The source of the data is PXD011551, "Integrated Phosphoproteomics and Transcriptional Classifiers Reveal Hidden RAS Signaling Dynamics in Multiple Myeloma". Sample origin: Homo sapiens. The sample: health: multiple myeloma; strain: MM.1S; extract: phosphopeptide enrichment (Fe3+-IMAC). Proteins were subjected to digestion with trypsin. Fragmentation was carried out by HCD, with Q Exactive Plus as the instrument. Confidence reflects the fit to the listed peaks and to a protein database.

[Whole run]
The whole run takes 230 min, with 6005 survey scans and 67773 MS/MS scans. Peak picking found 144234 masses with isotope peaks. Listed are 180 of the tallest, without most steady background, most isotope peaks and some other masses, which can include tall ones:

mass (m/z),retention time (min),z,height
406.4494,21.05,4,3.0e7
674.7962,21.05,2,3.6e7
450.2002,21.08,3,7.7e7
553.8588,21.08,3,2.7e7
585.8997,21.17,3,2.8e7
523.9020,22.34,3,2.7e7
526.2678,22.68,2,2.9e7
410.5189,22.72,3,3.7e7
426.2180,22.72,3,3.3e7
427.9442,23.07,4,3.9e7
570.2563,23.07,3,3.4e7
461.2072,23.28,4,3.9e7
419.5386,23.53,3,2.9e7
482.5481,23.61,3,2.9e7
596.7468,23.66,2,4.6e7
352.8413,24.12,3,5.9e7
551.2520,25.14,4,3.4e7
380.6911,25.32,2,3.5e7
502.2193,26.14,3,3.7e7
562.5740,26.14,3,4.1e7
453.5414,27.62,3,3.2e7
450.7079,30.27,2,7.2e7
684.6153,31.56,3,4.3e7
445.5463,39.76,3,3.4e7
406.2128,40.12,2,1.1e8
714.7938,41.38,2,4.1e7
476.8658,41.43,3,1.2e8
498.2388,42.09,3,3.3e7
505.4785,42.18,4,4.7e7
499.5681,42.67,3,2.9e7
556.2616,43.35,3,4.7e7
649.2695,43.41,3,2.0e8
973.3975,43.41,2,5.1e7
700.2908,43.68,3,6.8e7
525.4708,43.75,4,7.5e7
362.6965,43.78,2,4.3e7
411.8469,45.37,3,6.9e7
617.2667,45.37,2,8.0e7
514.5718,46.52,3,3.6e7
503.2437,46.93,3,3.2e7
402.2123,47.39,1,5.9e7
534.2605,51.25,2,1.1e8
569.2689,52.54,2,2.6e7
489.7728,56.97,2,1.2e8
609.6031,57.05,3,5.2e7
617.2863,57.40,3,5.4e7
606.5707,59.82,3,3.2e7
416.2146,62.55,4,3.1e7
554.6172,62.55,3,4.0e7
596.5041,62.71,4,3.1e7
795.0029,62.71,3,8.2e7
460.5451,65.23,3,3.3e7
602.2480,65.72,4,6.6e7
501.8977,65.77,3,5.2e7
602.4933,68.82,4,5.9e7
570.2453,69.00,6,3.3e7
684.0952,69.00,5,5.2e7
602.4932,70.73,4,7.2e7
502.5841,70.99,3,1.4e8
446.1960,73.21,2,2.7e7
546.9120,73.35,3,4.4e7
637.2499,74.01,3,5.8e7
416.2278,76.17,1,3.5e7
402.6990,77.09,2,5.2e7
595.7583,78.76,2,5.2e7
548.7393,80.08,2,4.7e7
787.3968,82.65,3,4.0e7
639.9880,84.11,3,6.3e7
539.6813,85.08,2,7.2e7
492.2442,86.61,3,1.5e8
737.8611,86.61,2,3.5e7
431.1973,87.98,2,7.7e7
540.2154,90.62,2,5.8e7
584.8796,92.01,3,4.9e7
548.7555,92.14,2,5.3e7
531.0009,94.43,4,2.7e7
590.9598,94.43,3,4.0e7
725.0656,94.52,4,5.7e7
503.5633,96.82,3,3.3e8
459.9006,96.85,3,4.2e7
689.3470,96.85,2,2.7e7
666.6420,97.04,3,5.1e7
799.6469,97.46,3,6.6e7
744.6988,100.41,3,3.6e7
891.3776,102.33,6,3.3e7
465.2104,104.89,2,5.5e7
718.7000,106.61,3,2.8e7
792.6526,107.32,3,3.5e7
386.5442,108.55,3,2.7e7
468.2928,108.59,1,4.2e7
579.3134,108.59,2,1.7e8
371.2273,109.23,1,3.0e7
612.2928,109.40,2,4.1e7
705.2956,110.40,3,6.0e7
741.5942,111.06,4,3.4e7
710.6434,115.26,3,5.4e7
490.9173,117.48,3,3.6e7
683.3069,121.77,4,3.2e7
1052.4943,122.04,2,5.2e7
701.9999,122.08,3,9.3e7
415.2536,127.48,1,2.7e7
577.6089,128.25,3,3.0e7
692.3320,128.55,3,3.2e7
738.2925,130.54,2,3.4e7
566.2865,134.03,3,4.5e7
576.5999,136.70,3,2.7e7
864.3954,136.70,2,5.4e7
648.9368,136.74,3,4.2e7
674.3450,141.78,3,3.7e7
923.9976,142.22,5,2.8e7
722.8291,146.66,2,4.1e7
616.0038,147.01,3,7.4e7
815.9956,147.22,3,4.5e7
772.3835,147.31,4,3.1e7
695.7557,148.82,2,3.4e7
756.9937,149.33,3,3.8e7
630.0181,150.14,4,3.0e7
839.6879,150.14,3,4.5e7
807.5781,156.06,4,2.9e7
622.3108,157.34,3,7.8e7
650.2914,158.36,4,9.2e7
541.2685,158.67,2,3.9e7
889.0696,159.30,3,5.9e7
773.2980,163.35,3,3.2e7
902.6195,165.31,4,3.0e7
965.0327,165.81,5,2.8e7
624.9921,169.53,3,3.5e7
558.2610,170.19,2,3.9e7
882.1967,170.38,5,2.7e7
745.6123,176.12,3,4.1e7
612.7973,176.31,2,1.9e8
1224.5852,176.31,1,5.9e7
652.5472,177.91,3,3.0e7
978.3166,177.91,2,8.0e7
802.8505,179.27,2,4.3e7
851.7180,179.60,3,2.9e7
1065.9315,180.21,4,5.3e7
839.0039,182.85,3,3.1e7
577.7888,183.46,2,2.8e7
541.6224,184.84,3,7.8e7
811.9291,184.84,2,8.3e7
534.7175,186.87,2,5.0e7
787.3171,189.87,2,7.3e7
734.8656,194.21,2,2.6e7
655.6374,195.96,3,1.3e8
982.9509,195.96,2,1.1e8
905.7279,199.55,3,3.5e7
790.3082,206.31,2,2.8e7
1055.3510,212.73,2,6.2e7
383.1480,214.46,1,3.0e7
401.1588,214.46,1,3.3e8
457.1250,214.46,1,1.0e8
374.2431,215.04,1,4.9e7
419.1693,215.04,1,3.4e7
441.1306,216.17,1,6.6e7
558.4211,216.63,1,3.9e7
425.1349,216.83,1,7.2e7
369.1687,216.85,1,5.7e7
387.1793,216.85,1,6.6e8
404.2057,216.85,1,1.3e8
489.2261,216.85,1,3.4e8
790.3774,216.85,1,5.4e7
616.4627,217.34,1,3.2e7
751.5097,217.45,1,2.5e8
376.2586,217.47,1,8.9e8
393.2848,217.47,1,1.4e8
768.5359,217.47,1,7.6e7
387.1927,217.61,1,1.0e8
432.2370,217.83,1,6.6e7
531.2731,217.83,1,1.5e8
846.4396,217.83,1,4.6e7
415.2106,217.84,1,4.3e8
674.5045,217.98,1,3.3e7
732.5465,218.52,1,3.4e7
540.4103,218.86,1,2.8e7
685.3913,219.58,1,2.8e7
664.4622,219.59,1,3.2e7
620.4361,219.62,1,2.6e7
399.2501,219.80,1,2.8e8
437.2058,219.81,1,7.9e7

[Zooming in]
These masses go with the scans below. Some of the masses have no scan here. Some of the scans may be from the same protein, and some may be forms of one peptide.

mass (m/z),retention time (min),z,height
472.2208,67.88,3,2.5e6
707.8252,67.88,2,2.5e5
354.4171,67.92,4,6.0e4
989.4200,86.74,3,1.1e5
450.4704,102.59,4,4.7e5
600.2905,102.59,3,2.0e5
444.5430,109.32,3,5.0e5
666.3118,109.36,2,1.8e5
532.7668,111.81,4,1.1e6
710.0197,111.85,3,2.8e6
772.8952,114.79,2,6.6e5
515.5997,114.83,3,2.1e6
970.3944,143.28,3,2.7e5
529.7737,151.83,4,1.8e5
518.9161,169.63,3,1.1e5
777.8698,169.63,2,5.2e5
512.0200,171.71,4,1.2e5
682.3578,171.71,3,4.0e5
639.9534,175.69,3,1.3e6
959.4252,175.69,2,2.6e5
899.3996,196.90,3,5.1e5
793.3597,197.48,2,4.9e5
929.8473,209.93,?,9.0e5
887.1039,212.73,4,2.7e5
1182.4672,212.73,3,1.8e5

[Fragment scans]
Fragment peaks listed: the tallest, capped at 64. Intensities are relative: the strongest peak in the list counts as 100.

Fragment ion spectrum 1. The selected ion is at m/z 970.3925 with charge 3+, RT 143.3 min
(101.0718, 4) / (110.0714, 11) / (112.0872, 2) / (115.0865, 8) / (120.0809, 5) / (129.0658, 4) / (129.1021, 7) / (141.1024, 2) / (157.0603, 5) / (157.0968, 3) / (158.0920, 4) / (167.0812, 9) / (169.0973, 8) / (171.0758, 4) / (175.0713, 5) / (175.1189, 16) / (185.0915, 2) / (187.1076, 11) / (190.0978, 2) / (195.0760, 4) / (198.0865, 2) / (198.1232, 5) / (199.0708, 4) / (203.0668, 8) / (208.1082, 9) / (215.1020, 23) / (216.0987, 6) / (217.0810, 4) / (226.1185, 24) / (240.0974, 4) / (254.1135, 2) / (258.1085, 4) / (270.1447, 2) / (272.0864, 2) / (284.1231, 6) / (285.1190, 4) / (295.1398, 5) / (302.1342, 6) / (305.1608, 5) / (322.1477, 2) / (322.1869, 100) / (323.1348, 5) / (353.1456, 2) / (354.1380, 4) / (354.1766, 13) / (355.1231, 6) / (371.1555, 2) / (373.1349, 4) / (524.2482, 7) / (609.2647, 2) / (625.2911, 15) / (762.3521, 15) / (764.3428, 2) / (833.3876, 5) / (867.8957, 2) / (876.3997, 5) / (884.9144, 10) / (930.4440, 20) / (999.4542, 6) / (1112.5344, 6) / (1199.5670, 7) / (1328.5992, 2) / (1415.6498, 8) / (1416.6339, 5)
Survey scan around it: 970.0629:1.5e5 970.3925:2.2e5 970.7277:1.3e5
Peptide call: no peptide assigned

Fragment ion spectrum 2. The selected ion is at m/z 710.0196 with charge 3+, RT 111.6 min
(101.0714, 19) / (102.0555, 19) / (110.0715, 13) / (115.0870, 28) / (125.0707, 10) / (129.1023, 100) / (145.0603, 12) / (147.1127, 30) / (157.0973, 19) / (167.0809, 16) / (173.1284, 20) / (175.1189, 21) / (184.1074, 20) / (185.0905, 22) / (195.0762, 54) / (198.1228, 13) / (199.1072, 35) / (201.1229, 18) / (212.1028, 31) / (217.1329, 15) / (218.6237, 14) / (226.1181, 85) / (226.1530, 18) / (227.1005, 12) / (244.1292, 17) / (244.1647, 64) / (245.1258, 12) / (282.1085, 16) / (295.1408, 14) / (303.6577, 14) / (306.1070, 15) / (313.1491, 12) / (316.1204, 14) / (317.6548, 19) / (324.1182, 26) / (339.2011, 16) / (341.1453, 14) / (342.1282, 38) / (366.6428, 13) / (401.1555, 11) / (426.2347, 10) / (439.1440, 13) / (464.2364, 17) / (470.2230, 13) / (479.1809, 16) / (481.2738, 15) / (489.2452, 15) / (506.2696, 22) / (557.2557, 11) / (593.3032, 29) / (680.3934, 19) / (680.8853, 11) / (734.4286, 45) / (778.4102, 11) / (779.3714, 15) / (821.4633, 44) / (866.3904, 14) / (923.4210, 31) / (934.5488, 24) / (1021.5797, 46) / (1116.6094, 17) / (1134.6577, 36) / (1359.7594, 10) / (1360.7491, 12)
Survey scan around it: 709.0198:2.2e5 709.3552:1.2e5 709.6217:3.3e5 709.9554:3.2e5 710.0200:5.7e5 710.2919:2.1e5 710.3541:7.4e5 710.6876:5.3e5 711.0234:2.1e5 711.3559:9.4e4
Peptide call: NPEDKSPQLSLSPRPAS(ph)PK, probability 0.99
Matched peaks: 129.1023 (y_1-18), 244.1647 (y_2), 195.0762 (b_2-17), 1021.5797 (y_10-98), 734.4286 (y_7-98), 821.4633 (y_8-98), 342.1282 (int PED), 1134.6577 (y_11-98), 212.1028 (b_2), 147.1127 (y_1), 324.1182 (b_3-17), 934.5488 (y_9-98), 184.1074 (a_2), 680.3934 (y_13-98^2), 101.0714 (imm. Q), 102.0555 (imm. E), 157.0973 (y_3-98^2), 226.1530 (y_2-18), 339.2011 (int PQL), 481.2738 (y_5-98), 341.1453 (b_3), 470.2230 (int PEDK), 439.1440 (b_4-17), 313.1491 (a_3), 557.2557 (int PEDKS), 426.2347 (int SPQL), 1359.7594 (y_13-98)

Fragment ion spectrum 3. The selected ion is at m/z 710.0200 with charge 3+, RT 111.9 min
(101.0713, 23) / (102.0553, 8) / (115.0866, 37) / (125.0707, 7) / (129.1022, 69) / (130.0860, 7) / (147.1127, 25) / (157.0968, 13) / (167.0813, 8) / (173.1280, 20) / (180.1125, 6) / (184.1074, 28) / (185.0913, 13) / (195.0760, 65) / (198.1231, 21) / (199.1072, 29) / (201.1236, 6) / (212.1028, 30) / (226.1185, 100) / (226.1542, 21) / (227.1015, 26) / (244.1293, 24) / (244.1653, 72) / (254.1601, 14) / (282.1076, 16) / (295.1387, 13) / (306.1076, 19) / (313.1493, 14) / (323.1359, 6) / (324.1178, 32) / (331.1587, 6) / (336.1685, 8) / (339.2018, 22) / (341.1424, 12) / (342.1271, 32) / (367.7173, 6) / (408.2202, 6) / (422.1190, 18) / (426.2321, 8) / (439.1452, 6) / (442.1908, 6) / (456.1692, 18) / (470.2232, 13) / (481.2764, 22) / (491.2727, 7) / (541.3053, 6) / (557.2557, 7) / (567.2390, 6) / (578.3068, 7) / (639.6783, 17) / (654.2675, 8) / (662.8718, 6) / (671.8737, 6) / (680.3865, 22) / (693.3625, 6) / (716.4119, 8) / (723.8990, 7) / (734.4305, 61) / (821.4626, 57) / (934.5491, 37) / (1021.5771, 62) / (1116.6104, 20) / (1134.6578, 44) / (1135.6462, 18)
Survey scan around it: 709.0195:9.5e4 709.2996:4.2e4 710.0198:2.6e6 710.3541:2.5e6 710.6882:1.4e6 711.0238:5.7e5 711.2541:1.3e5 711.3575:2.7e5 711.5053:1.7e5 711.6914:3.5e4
The same precursor as scan 2 and at about the same time. The peaks in common include scan 2's b_2, b_3, y_1 and y_2.
Peptide call: NPEDKSPQLSLSPRPAS(ph)PK, probability 0.99
Matched peaks: 226.1185 (int PQ), 244.1653 (y_2), 129.1022 (y_1-18), 195.0760 (b_2-17), 1021.5771 (y_10-98), 734.4305 (y_7-98), 821.4626 (y_8-98), 1134.6578 (y_11-98), 934.5491 (y_9-98), 324.1178 (b_3-17), 342.1271 (int PED), 212.1028 (b_2), 199.1072 (int PE-28), 184.1074 (a_2), 227.1015 (int PE), 147.1127 (y_1), 244.1293 (int DK), 101.0713 (imm. Q), 481.2764 (y_5-98), 339.2018 (int PQL), 680.3865 (y_13-98^2), 226.1542 (y_2-18), 198.1231 (int PQ-28), 173.1280 (int LS-28), 456.1692 (b_4), 254.1601 (int PR), 313.1493 (a_3), 185.0913 (int SP), 157.0968 (y_3-98^2), 470.2232 (int PEDK), 341.1424 (b_3), 426.2321 (int SPQL), 102.0553 (imm. E), 167.0813 (int SP-18), 654.2675 (b_6-17), 557.2557 (int PEDKS), 130.0860 (y_1-17), 723.8990 (y_14-98^2), 567.2390 (b_5-17), 367.7173 (y_7-98^2), 331.1587 (int DKS), 323.1359 (b_3-18), 201.1236 (int LS), 439.1452 (b_4-17)

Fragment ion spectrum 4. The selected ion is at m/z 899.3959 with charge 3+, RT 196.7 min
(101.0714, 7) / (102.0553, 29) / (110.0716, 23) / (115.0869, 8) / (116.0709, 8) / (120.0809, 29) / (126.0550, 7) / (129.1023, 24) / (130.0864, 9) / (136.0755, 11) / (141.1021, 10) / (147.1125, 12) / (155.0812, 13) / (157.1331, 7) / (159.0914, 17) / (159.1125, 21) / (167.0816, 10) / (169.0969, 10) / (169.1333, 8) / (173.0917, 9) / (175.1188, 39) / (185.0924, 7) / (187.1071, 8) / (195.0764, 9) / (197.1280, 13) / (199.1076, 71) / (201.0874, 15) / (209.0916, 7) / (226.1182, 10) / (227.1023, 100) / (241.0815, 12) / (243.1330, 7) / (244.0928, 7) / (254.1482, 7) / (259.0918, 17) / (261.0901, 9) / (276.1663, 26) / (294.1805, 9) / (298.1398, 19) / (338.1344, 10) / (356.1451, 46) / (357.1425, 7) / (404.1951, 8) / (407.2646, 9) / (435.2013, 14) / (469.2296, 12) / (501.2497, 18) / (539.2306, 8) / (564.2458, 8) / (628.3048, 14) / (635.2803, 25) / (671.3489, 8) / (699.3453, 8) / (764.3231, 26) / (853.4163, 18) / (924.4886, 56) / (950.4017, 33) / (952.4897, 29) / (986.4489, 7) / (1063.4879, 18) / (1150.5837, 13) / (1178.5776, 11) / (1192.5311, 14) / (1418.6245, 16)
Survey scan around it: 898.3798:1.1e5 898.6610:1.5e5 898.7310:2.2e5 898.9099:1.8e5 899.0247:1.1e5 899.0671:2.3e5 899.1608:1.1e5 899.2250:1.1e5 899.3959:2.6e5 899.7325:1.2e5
Peptide call: SVS(ph)SERAPGVPEPEELWEAEMER as its M+2 isotope, probability 0.45; SVSS(ph)ERAPGVPEPEELWEAEMER as its M+2 isotope, probability 0.25; S(ph)VSSERAPGVPEPEELWEAEMER as its M+2 isotope, probability 0.25
The peaks do not settle the modification site.
Matched peaks (best match): 356.1451 (int EPE), 175.1188 (y_1), 950.4017 (y_7), 952.4897 (b_10-98), 102.0553 (imm. E), 764.3231 (y_6), 635.2803 (y_5), 159.1125 (a_2), 853.4163 (b_9-98), 1063.4879 (y_8), 159.0914 (imm. W), 1418.6245 (y_11), 628.3048 (b_6-98), 1192.5311 (y_9), 435.2013 (y_3), 469.2296 (int PEEL), 1178.5776 (b_12-98), 226.1182 (int APG), 338.1344 (int EPE-18), 169.0969 (b_2-18), 187.1071 (b_2), 699.3453 (b_7-98), 564.2458 (y_4), 254.1482 (int PGV)

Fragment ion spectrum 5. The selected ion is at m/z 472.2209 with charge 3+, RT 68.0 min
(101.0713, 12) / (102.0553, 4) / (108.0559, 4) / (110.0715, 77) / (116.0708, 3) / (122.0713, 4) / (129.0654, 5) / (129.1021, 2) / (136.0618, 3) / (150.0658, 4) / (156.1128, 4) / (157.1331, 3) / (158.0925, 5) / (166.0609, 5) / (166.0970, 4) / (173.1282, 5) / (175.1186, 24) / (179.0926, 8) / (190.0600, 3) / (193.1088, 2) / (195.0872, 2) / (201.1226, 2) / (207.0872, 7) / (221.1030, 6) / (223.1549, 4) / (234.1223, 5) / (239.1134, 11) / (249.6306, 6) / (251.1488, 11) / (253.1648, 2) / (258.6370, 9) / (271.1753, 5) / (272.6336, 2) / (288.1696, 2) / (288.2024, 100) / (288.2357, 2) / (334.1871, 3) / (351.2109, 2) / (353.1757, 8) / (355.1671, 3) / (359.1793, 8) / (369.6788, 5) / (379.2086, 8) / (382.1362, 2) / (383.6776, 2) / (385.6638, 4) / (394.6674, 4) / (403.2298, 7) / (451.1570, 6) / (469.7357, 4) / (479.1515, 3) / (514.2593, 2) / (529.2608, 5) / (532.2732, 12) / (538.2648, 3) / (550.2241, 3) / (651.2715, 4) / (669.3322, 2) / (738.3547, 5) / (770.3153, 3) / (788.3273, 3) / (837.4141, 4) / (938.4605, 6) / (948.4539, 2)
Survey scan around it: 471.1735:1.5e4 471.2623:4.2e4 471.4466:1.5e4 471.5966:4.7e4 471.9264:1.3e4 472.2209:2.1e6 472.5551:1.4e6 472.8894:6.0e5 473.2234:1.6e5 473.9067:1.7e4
Peptide call: GALHTVS(ph)HEDIR, probability 0.99
Matched peaks: 288.2024 (y_2), 110.0715 (imm. H), 175.1186 (y_1), 101.0713 (a_2), 532.2732 (y_4), 239.1134 (int HT), 251.1488 (int LH), 379.2086 (b_4), 403.2298 (y_3), 938.4605 (y_8-98), 221.1030 (int HT-18), 129.0654 (b_2), 369.6788 (y_6-98^2), 173.1282 (int TV-28), 271.1753 (y_2-17), 738.3547 (y_6-98), 158.0925 (y_1-17), 223.1549 (int LH-28), 837.4141 (y_7-98), 469.7357 (y_8-98^2), 102.0553 (imm. E), 538.2648 (y_9-98^2), 351.2109 (a_4), 201.1226 (int TV), 382.1362 (int HED), 669.3322 (y_5), 514.2593 (y_4-18)

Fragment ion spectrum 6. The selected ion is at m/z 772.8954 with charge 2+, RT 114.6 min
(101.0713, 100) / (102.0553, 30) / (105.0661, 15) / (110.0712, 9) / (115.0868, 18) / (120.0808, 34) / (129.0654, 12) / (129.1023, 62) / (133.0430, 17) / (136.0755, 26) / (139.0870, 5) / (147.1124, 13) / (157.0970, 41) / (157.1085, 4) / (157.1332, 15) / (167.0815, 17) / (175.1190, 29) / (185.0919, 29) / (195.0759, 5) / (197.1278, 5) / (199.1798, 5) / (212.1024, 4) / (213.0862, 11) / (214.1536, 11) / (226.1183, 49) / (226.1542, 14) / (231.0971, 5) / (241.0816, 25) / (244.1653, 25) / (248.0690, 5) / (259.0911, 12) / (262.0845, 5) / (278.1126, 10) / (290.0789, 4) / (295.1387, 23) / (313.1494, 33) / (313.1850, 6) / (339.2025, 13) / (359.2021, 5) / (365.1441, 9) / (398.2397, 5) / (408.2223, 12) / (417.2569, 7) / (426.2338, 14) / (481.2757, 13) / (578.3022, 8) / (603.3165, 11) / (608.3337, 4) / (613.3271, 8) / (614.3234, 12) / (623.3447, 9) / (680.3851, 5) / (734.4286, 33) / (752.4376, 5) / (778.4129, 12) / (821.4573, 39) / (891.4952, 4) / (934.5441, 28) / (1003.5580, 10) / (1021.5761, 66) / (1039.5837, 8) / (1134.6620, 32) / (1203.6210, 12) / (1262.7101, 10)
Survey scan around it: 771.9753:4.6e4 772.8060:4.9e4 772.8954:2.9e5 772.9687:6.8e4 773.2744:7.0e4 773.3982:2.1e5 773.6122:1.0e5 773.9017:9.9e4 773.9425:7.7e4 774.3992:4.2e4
Peptide call: SPQLSLSPRPAS(ph)PK, probability 0.90; SPQLSLS(ph)PRPASPK, probability 0.10
The peaks do not settle the modification site.
Matched peaks (best match): 101.0713 (imm. Q), 1021.5761 (y_10-98), 129.1023 (y_1-18), 157.0970 (a_2), 821.4573 (y_8-98), 313.1494 (b_3), 734.4286 (y_7-98), 1134.6620 (y_11-98), 185.0919 (b_2), 934.5441 (y_9-98), 244.1653 (y_2), 295.1387 (b_3-18), 167.0815 (b_2-18), 226.1542 (y_2-18), 426.2338 (b_4), 481.2757 (y_5-98), 147.1124 (y_1), 339.2025 (int PQL), 408.2223 (b_4-18), 1262.7101 (y_12-98), 313.1850 (y_3-98), 398.2397 (a_4), 680.3851 (y_13-98^2), 608.3337 (b_6-18)

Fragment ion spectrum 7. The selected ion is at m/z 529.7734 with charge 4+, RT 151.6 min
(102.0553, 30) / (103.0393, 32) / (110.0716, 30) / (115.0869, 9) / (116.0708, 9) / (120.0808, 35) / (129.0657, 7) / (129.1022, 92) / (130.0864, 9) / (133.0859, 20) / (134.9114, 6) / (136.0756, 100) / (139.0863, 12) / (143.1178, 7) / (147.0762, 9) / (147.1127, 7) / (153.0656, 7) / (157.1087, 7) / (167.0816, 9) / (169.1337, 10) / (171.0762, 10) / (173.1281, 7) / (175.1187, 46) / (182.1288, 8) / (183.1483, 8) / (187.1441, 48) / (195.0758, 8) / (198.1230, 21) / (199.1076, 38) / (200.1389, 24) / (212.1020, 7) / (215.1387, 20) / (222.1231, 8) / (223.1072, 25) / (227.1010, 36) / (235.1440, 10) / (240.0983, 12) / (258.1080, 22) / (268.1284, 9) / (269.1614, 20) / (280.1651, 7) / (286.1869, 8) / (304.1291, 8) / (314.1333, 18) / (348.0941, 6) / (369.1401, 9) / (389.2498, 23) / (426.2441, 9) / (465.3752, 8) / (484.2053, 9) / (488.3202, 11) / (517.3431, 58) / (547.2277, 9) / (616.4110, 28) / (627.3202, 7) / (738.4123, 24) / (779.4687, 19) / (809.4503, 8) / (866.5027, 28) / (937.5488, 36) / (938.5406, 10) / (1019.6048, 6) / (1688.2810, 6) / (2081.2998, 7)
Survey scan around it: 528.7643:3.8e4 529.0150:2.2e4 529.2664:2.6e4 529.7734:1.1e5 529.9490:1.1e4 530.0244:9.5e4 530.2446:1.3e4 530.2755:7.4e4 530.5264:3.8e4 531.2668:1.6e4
Peptide call: AKS(ph)PTPESSTIASYVTLRK, probability 0.75; AKSPT(ph)PESSTIASYVTLRK, probability 0.10
The peaks do not settle the modification site.
Matched peaks (best match): 136.0756 (imm. Y), 129.1022 (y_1-18), 517.3431 (y_4), 937.5488 (y_8), 102.0553 (imm. E), 616.4110 (y_5), 866.5027 (y_7), 200.1389 (b_2), 269.1614 (b_3-98), 779.4687 (y_6), 314.1333 (int PES), 130.0864 (y_1-17), 547.2277 (b_5-18), 182.1288 (b_2-18), 286.1869 (y_2-17), 147.1127 (y_1)

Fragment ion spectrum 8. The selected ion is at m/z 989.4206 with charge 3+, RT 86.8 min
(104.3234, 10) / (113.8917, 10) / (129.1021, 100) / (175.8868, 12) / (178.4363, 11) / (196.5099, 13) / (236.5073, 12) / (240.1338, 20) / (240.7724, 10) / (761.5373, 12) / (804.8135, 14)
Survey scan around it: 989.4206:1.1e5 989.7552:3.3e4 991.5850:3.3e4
Peptide call: KVANFDPGTFS(ph)LM(ox)RC(cam)DFC(cam)GAGFDTR as its M+1 isotope, probability 0.25; KVANFDPGTFSLM(ox)RC(cam)DFC(cam)GAGFDT(ph)R as its M+1 isotope, probability 0.20; KVANFDPGT(ph)FSLM(ox)RC(cam)DFC(cam)GAGFDTR as its M+1 isotope, probability 0.15
The peaks do not settle the modification site.
Matched peaks (best match): 804.8135 (y_13^2)

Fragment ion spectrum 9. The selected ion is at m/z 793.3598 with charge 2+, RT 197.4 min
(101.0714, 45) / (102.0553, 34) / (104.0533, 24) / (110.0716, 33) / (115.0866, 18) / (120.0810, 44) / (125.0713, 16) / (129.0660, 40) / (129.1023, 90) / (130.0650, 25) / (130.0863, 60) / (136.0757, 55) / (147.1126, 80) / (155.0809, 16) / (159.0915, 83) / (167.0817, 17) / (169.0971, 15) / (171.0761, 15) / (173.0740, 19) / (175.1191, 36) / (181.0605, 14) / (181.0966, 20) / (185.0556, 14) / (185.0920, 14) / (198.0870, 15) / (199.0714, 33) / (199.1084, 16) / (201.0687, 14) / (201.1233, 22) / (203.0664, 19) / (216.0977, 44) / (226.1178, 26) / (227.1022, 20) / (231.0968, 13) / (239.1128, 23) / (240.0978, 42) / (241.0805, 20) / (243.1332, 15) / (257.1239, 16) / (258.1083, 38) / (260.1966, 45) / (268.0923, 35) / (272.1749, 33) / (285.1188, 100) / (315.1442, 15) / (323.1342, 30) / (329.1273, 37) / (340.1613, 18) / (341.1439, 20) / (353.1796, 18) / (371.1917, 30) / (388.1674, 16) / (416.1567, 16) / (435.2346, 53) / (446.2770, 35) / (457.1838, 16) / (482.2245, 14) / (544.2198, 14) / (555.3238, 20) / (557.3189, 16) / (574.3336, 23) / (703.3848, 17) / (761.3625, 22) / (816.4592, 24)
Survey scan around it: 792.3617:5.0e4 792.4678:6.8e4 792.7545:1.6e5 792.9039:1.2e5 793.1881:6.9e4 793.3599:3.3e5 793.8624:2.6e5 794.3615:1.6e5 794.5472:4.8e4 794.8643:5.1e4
Peptide call: TNS(ph)MQQLEQWIK, probability 0.99
Matched peaks: 285.1188 (b_3-98), 129.1023 (y_1-18), 159.0915 (imm. W), 147.1126 (y_1), 130.0863 (y_1-17), 260.1966 (y_2), 101.0714 (imm. Q), 216.0977 (b_2), 446.2770 (y_3), 102.0553 (imm. E), 199.0714 (b_2-17), 371.1917 (int QLE), 104.0533 (imm. M), 816.4592 (y_6), 574.3336 (y_4), 353.1796 (int QLE-18), 416.1567 (b_4-98), 388.1674 (int MQQ), 198.0870 (b_2-18), 544.2198 (b_5-98)

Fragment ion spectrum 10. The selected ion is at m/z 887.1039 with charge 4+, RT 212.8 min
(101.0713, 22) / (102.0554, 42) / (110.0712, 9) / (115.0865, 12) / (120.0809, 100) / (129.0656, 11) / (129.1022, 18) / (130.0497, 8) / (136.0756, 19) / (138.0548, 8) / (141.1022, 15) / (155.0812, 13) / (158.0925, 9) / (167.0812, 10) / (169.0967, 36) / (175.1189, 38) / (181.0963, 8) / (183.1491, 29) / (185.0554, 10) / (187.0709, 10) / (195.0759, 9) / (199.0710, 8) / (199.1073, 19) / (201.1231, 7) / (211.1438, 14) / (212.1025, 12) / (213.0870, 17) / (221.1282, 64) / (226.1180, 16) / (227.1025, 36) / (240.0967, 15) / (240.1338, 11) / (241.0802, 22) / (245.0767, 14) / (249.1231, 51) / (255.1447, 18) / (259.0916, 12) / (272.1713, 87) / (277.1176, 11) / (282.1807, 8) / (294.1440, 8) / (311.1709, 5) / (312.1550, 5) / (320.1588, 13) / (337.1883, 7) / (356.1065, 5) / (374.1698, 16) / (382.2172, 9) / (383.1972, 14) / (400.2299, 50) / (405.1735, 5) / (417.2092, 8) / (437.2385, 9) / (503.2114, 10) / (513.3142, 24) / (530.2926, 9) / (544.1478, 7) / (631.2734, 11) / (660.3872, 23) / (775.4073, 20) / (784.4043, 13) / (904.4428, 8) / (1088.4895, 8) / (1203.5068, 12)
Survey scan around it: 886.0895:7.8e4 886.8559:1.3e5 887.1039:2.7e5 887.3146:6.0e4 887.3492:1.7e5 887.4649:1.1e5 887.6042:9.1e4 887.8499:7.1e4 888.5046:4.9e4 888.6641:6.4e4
Peptide call: TFAPLPEFEQEEDDGEVT(ph)EDS(ph)DEDFIQPR as its M+1 isotope, probability 0.90
Matched peaks: 120.0809 (imm. F), 272.1713 (y_2), 221.1282 (a_2), 249.1231 (b_2), 400.2299 (y_3), 102.0554 (imm. E), 175.1189 (y_1), 169.0967 (int AP), 227.1025 (int PE), 183.1491 (int PL-28), 513.3142 (y_4), 660.3872 (y_5), 101.0713 (imm. Q), 241.0802 (int EE-18), 775.4073 (y_6), 199.1073 (int PE-28), 255.1447 (y_2-17), 374.1698 (int PEF), 226.1180 (int QP), 141.1022 (int AP-28), 211.1438 (int PL), 245.0767 (int ED), 320.1588 (b_3), 259.0916 (int EE), 631.2734 (int PEFEQ), 277.1176 (int EF), 503.2114 (int PEFE), 187.0709 (int GE), 530.2926 (b_5), 382.2172 (y_3-18), 158.0925 (y_1-17), 437.2385 (int PLPE), 282.1807 (int APL), 417.2092 (b_4), 904.4428 (y_7), 1088.4895 (y_9-98), 405.1735 (int FEQ)

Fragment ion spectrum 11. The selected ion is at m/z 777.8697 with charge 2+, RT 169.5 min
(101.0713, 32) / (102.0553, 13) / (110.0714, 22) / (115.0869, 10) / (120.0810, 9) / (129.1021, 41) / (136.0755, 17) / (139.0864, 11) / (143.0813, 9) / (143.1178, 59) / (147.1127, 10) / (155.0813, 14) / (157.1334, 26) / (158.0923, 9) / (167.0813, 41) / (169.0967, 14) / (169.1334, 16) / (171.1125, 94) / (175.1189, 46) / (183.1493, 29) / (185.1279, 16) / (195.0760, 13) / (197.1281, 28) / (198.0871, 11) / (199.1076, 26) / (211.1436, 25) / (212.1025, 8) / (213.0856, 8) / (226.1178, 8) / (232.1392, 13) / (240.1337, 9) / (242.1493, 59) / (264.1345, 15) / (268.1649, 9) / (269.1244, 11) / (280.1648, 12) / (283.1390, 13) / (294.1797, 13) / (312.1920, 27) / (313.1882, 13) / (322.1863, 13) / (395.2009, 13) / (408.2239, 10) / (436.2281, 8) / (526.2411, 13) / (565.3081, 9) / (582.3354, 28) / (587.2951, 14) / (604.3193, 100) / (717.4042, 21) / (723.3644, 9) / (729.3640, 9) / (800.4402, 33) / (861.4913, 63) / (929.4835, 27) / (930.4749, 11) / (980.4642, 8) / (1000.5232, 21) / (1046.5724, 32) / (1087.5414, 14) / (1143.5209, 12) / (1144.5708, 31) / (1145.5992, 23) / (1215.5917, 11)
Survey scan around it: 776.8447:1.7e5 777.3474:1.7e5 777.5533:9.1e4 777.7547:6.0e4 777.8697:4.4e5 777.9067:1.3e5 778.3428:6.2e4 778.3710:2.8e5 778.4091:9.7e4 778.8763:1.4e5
Peptide call: GLAAGSAET(ph)LPANFR, probability 0.99
Matched peaks: 604.3193 (y_5), 171.1125 (b_2), 242.1493 (b_3), 143.1178 (a_2), 175.1189 (y_1), 800.4402 (y_7-98), 1144.5708 (y_11-98), 183.1493 (int LP-28), 929.4835 (y_8-98), 157.1334 (int LA-28), 211.1436 (int LP), 717.4042 (y_6), 1000.5232 (y_9-98), 185.1279 (int LA), 587.2951 (y_5-17), 1087.5414 (y_10-98), 169.0967 (int PA), 313.1882 (b_4), 322.1863 (y_2), 102.0553 (imm. E), 283.1390 (int PAN), 115.0869 (int AA-28), 143.0813 (int AA), 158.0923 (y_1-17), 120.0810 (imm. F), 436.2281 (y_3)

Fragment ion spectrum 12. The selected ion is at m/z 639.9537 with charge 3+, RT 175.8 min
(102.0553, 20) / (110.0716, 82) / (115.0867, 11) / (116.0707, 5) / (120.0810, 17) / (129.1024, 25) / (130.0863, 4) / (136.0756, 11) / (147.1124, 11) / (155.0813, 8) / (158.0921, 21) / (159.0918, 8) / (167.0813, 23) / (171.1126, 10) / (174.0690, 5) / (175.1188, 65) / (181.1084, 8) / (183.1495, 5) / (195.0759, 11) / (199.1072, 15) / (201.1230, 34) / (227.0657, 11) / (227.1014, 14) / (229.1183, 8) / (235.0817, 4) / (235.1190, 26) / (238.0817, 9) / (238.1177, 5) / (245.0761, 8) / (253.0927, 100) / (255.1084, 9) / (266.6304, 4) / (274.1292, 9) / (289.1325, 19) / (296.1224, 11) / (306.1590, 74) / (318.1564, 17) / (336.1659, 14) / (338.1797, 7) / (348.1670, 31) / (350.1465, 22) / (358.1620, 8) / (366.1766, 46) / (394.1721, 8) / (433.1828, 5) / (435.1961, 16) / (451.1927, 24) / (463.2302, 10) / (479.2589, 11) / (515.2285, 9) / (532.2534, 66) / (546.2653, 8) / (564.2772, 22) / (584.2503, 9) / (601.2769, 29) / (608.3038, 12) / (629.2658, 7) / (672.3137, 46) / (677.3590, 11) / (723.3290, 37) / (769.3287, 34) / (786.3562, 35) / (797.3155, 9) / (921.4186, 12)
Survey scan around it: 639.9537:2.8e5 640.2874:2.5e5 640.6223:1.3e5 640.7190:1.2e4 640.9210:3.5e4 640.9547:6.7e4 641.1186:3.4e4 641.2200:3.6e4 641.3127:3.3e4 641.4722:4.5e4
Peptide call: TPHDILEDINAS(ph)PEMR, probability 0.99
Matched peaks: 253.0927 (int HD), 110.0716 (imm. H), 306.1590 (y_2), 532.2534 (y_4), 175.1188 (y_1), 366.1766 (int HDI), 672.3137 (y_6-98), 786.3562 (y_7-98), 201.1230 (int DI-28), 601.2769 (y_5-98), 235.1190 (int PH), 451.1927 (b_4), 564.2772 (b_5), 350.1465 (int PHD), 158.0921 (y_1-17), 102.0553 (imm. E), 289.1325 (y_2-17), 318.1564 (b_3-18), 435.1961 (y_3), 199.1072 (b_2), 227.1014 (int PE), 336.1659 (b_3), 227.0657 (int ED-18), 677.3590 (b_6), 479.2589 (int HDIL), 463.2302 (int PHDI), 171.1126 (a_2), 515.2285 (y_4-17), 229.1183 (int DI), 546.2653 (b_5-18), 245.0761 (int ED), 358.1620 (int LED), 433.1828 (b_4-18), 266.6304 (y_4^2)

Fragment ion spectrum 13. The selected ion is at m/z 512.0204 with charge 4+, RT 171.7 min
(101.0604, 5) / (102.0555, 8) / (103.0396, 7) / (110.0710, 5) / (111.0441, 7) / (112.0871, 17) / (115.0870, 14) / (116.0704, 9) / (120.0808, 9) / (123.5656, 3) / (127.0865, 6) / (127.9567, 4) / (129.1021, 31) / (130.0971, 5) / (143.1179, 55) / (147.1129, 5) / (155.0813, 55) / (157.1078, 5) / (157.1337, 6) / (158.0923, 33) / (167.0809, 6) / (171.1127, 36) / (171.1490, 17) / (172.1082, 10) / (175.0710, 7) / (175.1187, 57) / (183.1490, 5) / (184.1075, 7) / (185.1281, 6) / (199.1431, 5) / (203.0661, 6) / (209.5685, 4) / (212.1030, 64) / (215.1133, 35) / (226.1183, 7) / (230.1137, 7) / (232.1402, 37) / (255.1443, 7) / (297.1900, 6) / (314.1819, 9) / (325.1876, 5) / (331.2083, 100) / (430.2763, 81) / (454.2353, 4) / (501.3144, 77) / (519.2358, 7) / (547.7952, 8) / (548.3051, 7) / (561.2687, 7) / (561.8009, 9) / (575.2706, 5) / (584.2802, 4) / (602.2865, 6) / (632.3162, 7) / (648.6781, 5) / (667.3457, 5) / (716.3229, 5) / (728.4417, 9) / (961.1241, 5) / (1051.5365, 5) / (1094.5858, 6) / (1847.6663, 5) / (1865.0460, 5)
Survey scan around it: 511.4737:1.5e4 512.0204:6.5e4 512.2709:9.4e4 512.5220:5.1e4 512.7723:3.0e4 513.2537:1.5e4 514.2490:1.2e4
Peptide call: DSDKRPS(ph)LGLAPGGLAVVGR, probability 0.95
Matched peaks: 331.2083 (y_3), 430.2763 (y_4), 501.3144 (y_5), 212.1030 (int PGG), 175.1187 (y_1), 155.0813 (int PG), 143.1179 (int LG-28), 232.1402 (y_2), 171.1127 (int LG), 215.1133 (y_2-17), 158.0923 (y_1-17), 171.1490 (int VV-28), 112.0871 (imm. R-17), 728.4417 (y_8), 314.1819 (y_3-17), 561.8009 (b_11-98^2), 226.1183 (int APG), 175.0710 (a_2), 602.2865 (b_5), 127.0865 (int PG-28), 185.1281 (int LA), 203.0661 (b_2), 157.1337 (int LA-28), 575.2706 (b_10^2), 325.1876 (int PGGL), 199.1431 (int VV), 667.3457 (b_14-98^2), 157.1078 (y_1-18), 584.2802 (b_5-18)

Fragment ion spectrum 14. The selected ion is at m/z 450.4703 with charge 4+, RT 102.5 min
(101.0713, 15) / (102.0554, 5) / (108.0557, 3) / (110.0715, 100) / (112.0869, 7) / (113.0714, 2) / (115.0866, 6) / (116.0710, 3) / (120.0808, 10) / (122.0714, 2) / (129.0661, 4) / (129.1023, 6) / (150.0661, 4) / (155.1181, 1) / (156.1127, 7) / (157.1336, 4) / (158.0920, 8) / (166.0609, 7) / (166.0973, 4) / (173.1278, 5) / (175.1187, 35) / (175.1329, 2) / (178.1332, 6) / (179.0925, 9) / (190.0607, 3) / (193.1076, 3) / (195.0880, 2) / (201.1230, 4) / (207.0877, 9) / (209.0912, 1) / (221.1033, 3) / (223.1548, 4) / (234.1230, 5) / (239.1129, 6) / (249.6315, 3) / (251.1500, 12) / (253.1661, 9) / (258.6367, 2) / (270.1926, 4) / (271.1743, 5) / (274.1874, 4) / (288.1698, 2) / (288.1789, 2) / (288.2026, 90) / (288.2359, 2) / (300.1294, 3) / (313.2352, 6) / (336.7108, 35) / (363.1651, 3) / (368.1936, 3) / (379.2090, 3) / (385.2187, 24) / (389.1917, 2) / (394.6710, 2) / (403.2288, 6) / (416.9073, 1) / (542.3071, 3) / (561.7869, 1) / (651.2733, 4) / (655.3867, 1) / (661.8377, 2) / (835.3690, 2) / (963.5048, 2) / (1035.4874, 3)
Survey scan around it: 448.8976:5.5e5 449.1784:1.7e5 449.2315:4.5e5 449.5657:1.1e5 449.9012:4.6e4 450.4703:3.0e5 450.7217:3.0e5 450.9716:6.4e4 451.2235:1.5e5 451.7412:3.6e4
Compared with scan 5, the neutral mass is about 384.21 Da heavier. The peaks in common include scan 5's b_2, b_4, y_1, y_2 and y_3.
Peptide call: GALHTVS(ph)HEDIRDIR, probability 0.90; GALHT(ph)VSHEDIRDIR, probability 0.10
The peaks do not settle the modification site.
Matched peaks (best match): 110.0715 (imm. H), 288.2026 (y_2), 336.7108 (y_5^2), 175.1187 (y_1), 385.2187 (y_3-18), 101.0713 (a_2), 251.1500 (int LH), 158.0920 (y_1-17), 112.0869 (imm. R-17), 239.1129 (int HT), 403.2288 (y_3), 173.1278 (int TV-28), 271.1743 (y_2-17), 102.0554 (imm. E), 201.1230 (int TV), 223.1548 (int LH-28), 270.1926 (y_2-18), 129.0661 (b_2), 379.2090 (b_4), 542.3071 (y_4-17), 221.1033 (int HT-18), 661.8377 (y_11-98^2), 655.3867 (y_5-17), 561.7869 (y_9-98^2)

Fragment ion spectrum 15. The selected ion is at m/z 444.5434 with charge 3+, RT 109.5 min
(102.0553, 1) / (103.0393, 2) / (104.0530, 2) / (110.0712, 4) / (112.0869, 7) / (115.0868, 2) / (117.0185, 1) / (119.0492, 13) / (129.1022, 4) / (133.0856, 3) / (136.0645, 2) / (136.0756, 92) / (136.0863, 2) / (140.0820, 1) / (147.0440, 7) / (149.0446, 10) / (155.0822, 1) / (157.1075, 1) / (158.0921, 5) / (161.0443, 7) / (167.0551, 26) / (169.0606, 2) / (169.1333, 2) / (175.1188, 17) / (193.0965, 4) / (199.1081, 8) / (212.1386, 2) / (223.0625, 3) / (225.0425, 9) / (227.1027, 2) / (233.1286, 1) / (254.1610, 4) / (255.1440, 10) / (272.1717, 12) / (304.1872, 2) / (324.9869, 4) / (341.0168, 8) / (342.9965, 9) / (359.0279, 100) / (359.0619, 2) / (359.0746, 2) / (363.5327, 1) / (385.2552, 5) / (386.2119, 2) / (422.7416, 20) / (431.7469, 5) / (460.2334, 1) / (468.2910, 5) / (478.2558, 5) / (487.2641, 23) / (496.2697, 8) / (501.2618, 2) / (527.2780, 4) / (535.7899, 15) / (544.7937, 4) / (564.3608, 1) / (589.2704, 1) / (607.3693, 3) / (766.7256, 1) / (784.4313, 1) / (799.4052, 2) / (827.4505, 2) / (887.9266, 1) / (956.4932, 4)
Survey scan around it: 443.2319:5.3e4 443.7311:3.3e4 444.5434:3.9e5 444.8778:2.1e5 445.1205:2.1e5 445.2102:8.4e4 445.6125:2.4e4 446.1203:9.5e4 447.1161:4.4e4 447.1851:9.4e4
Peptide call: YPEGYRT(ph)LPR, probability 0.98
Matched peaks: 136.0756 (imm. Y), 487.2641 (y_8-98^2), 422.7416 (y_7-98^2), 175.1188 (y_1), 535.7899 (y_9-98^2), 272.1717 (y_2), 255.1440 (y_2-17), 199.1081 (int PE-28), 112.0869 (imm. R-17), 468.2910 (y_4-98), 385.2552 (y_3), 158.0921 (y_1-17), 254.1610 (y_2-18), 227.1027 (int PE), 157.1075 (y_1-18), 233.1286 (a_2), 102.0553 (imm. E)

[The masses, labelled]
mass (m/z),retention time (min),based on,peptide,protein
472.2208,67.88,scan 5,GALHTVS(ph)HEDIR,PPFIA1
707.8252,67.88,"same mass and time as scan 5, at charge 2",GALHTVS(ph)HEDIR,PPFIA1
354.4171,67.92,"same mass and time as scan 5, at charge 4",GALHTVS(ph)HEDIR,PPFIA1
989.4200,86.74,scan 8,KVANFDPGTFS(ph)LM(ox)RC(cam)DFC(cam)GAGFDTR as its M+1 isotope (only a guess),"WIZ, if the peptide is right"
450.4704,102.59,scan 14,GALHTVS(ph)HEDIRDIR (site uncertain),PPFIA1
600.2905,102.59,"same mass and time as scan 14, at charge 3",GALHTVS(ph)HEDIRDIR (site uncertain),PPFIA1
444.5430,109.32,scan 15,YPEGYRT(ph)LPR,PLEKHA5
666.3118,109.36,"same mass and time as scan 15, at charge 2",YPEGYRT(ph)LPR,PLEKHA5
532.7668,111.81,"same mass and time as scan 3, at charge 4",NPEDKSPQLSLSPRPAS(ph)PK,WIZ
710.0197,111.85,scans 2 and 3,NPEDKSPQLSLSPRPAS(ph)PK,WIZ
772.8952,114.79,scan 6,SPQLSLSPRPAS(ph)PK (site uncertain),WIZ
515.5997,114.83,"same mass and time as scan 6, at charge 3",SPQLSLSPRPAS(ph)PK (site uncertain),WIZ
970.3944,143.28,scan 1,unknown,-
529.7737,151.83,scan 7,AKS(ph)PTPESSTIASYVTLRK (site uncertain),PLEKHA5
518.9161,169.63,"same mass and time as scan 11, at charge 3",GLAAGSAET(ph)LPANFR,PPFIA1
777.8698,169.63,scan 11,GLAAGSAET(ph)LPANFR,PPFIA1
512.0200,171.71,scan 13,DSDKRPS(ph)LGLAPGGLAVVGR,WIZ
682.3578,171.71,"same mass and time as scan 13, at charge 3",DSDKRPS(ph)LGLAPGGLAVVGR,WIZ
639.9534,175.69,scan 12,TPHDILEDINAS(ph)PEMR,NCOA3
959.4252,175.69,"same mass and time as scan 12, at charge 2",TPHDILEDINAS(ph)PEMR,NCOA3
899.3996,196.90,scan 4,SVS(ph)SERAPGVPEPEELWEAEMER as its M+2 isotope (site uncertain),TMC8
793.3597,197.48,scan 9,TNS(ph)MQQLEQWIK,PLEKHA5
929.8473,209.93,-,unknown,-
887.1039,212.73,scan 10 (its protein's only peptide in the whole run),TFAPLPEFEQEEDDGEVT(ph)EDS(ph)DEDFIQPR as its M+1 isotope,TRIM33 (rests on one peptide)
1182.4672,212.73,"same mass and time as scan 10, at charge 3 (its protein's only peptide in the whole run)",TFAPLPEFEQEEDDGEVT(ph)EDS(ph)DEDFIQPR as its M+1 isotope,TRIM33 (rests on one peptide)

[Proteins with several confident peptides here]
- Scans 2, 3, 6 and 13: 3 peptides of Protein Wiz (WIZ, O95785). These scans cover residues 1001-1019 and 1474-1493 of its 1651 residues. Scan 8 may belong here too.
- Scans 5, 11 and 14: 3 peptides of Liprin-alpha-1 (PPFIA1, Q13136). These scans cover residues 757-771 and 1151-1165 of its 1202 residues.
- Scans 7, 9 and 15: 3 peptides of Pleckstrin homology domain-containing family A member 5 (PLEKHA5, Q9HAU0). These scans cover residues 408-419, 454-463 and 853-871 of its 1116 residues.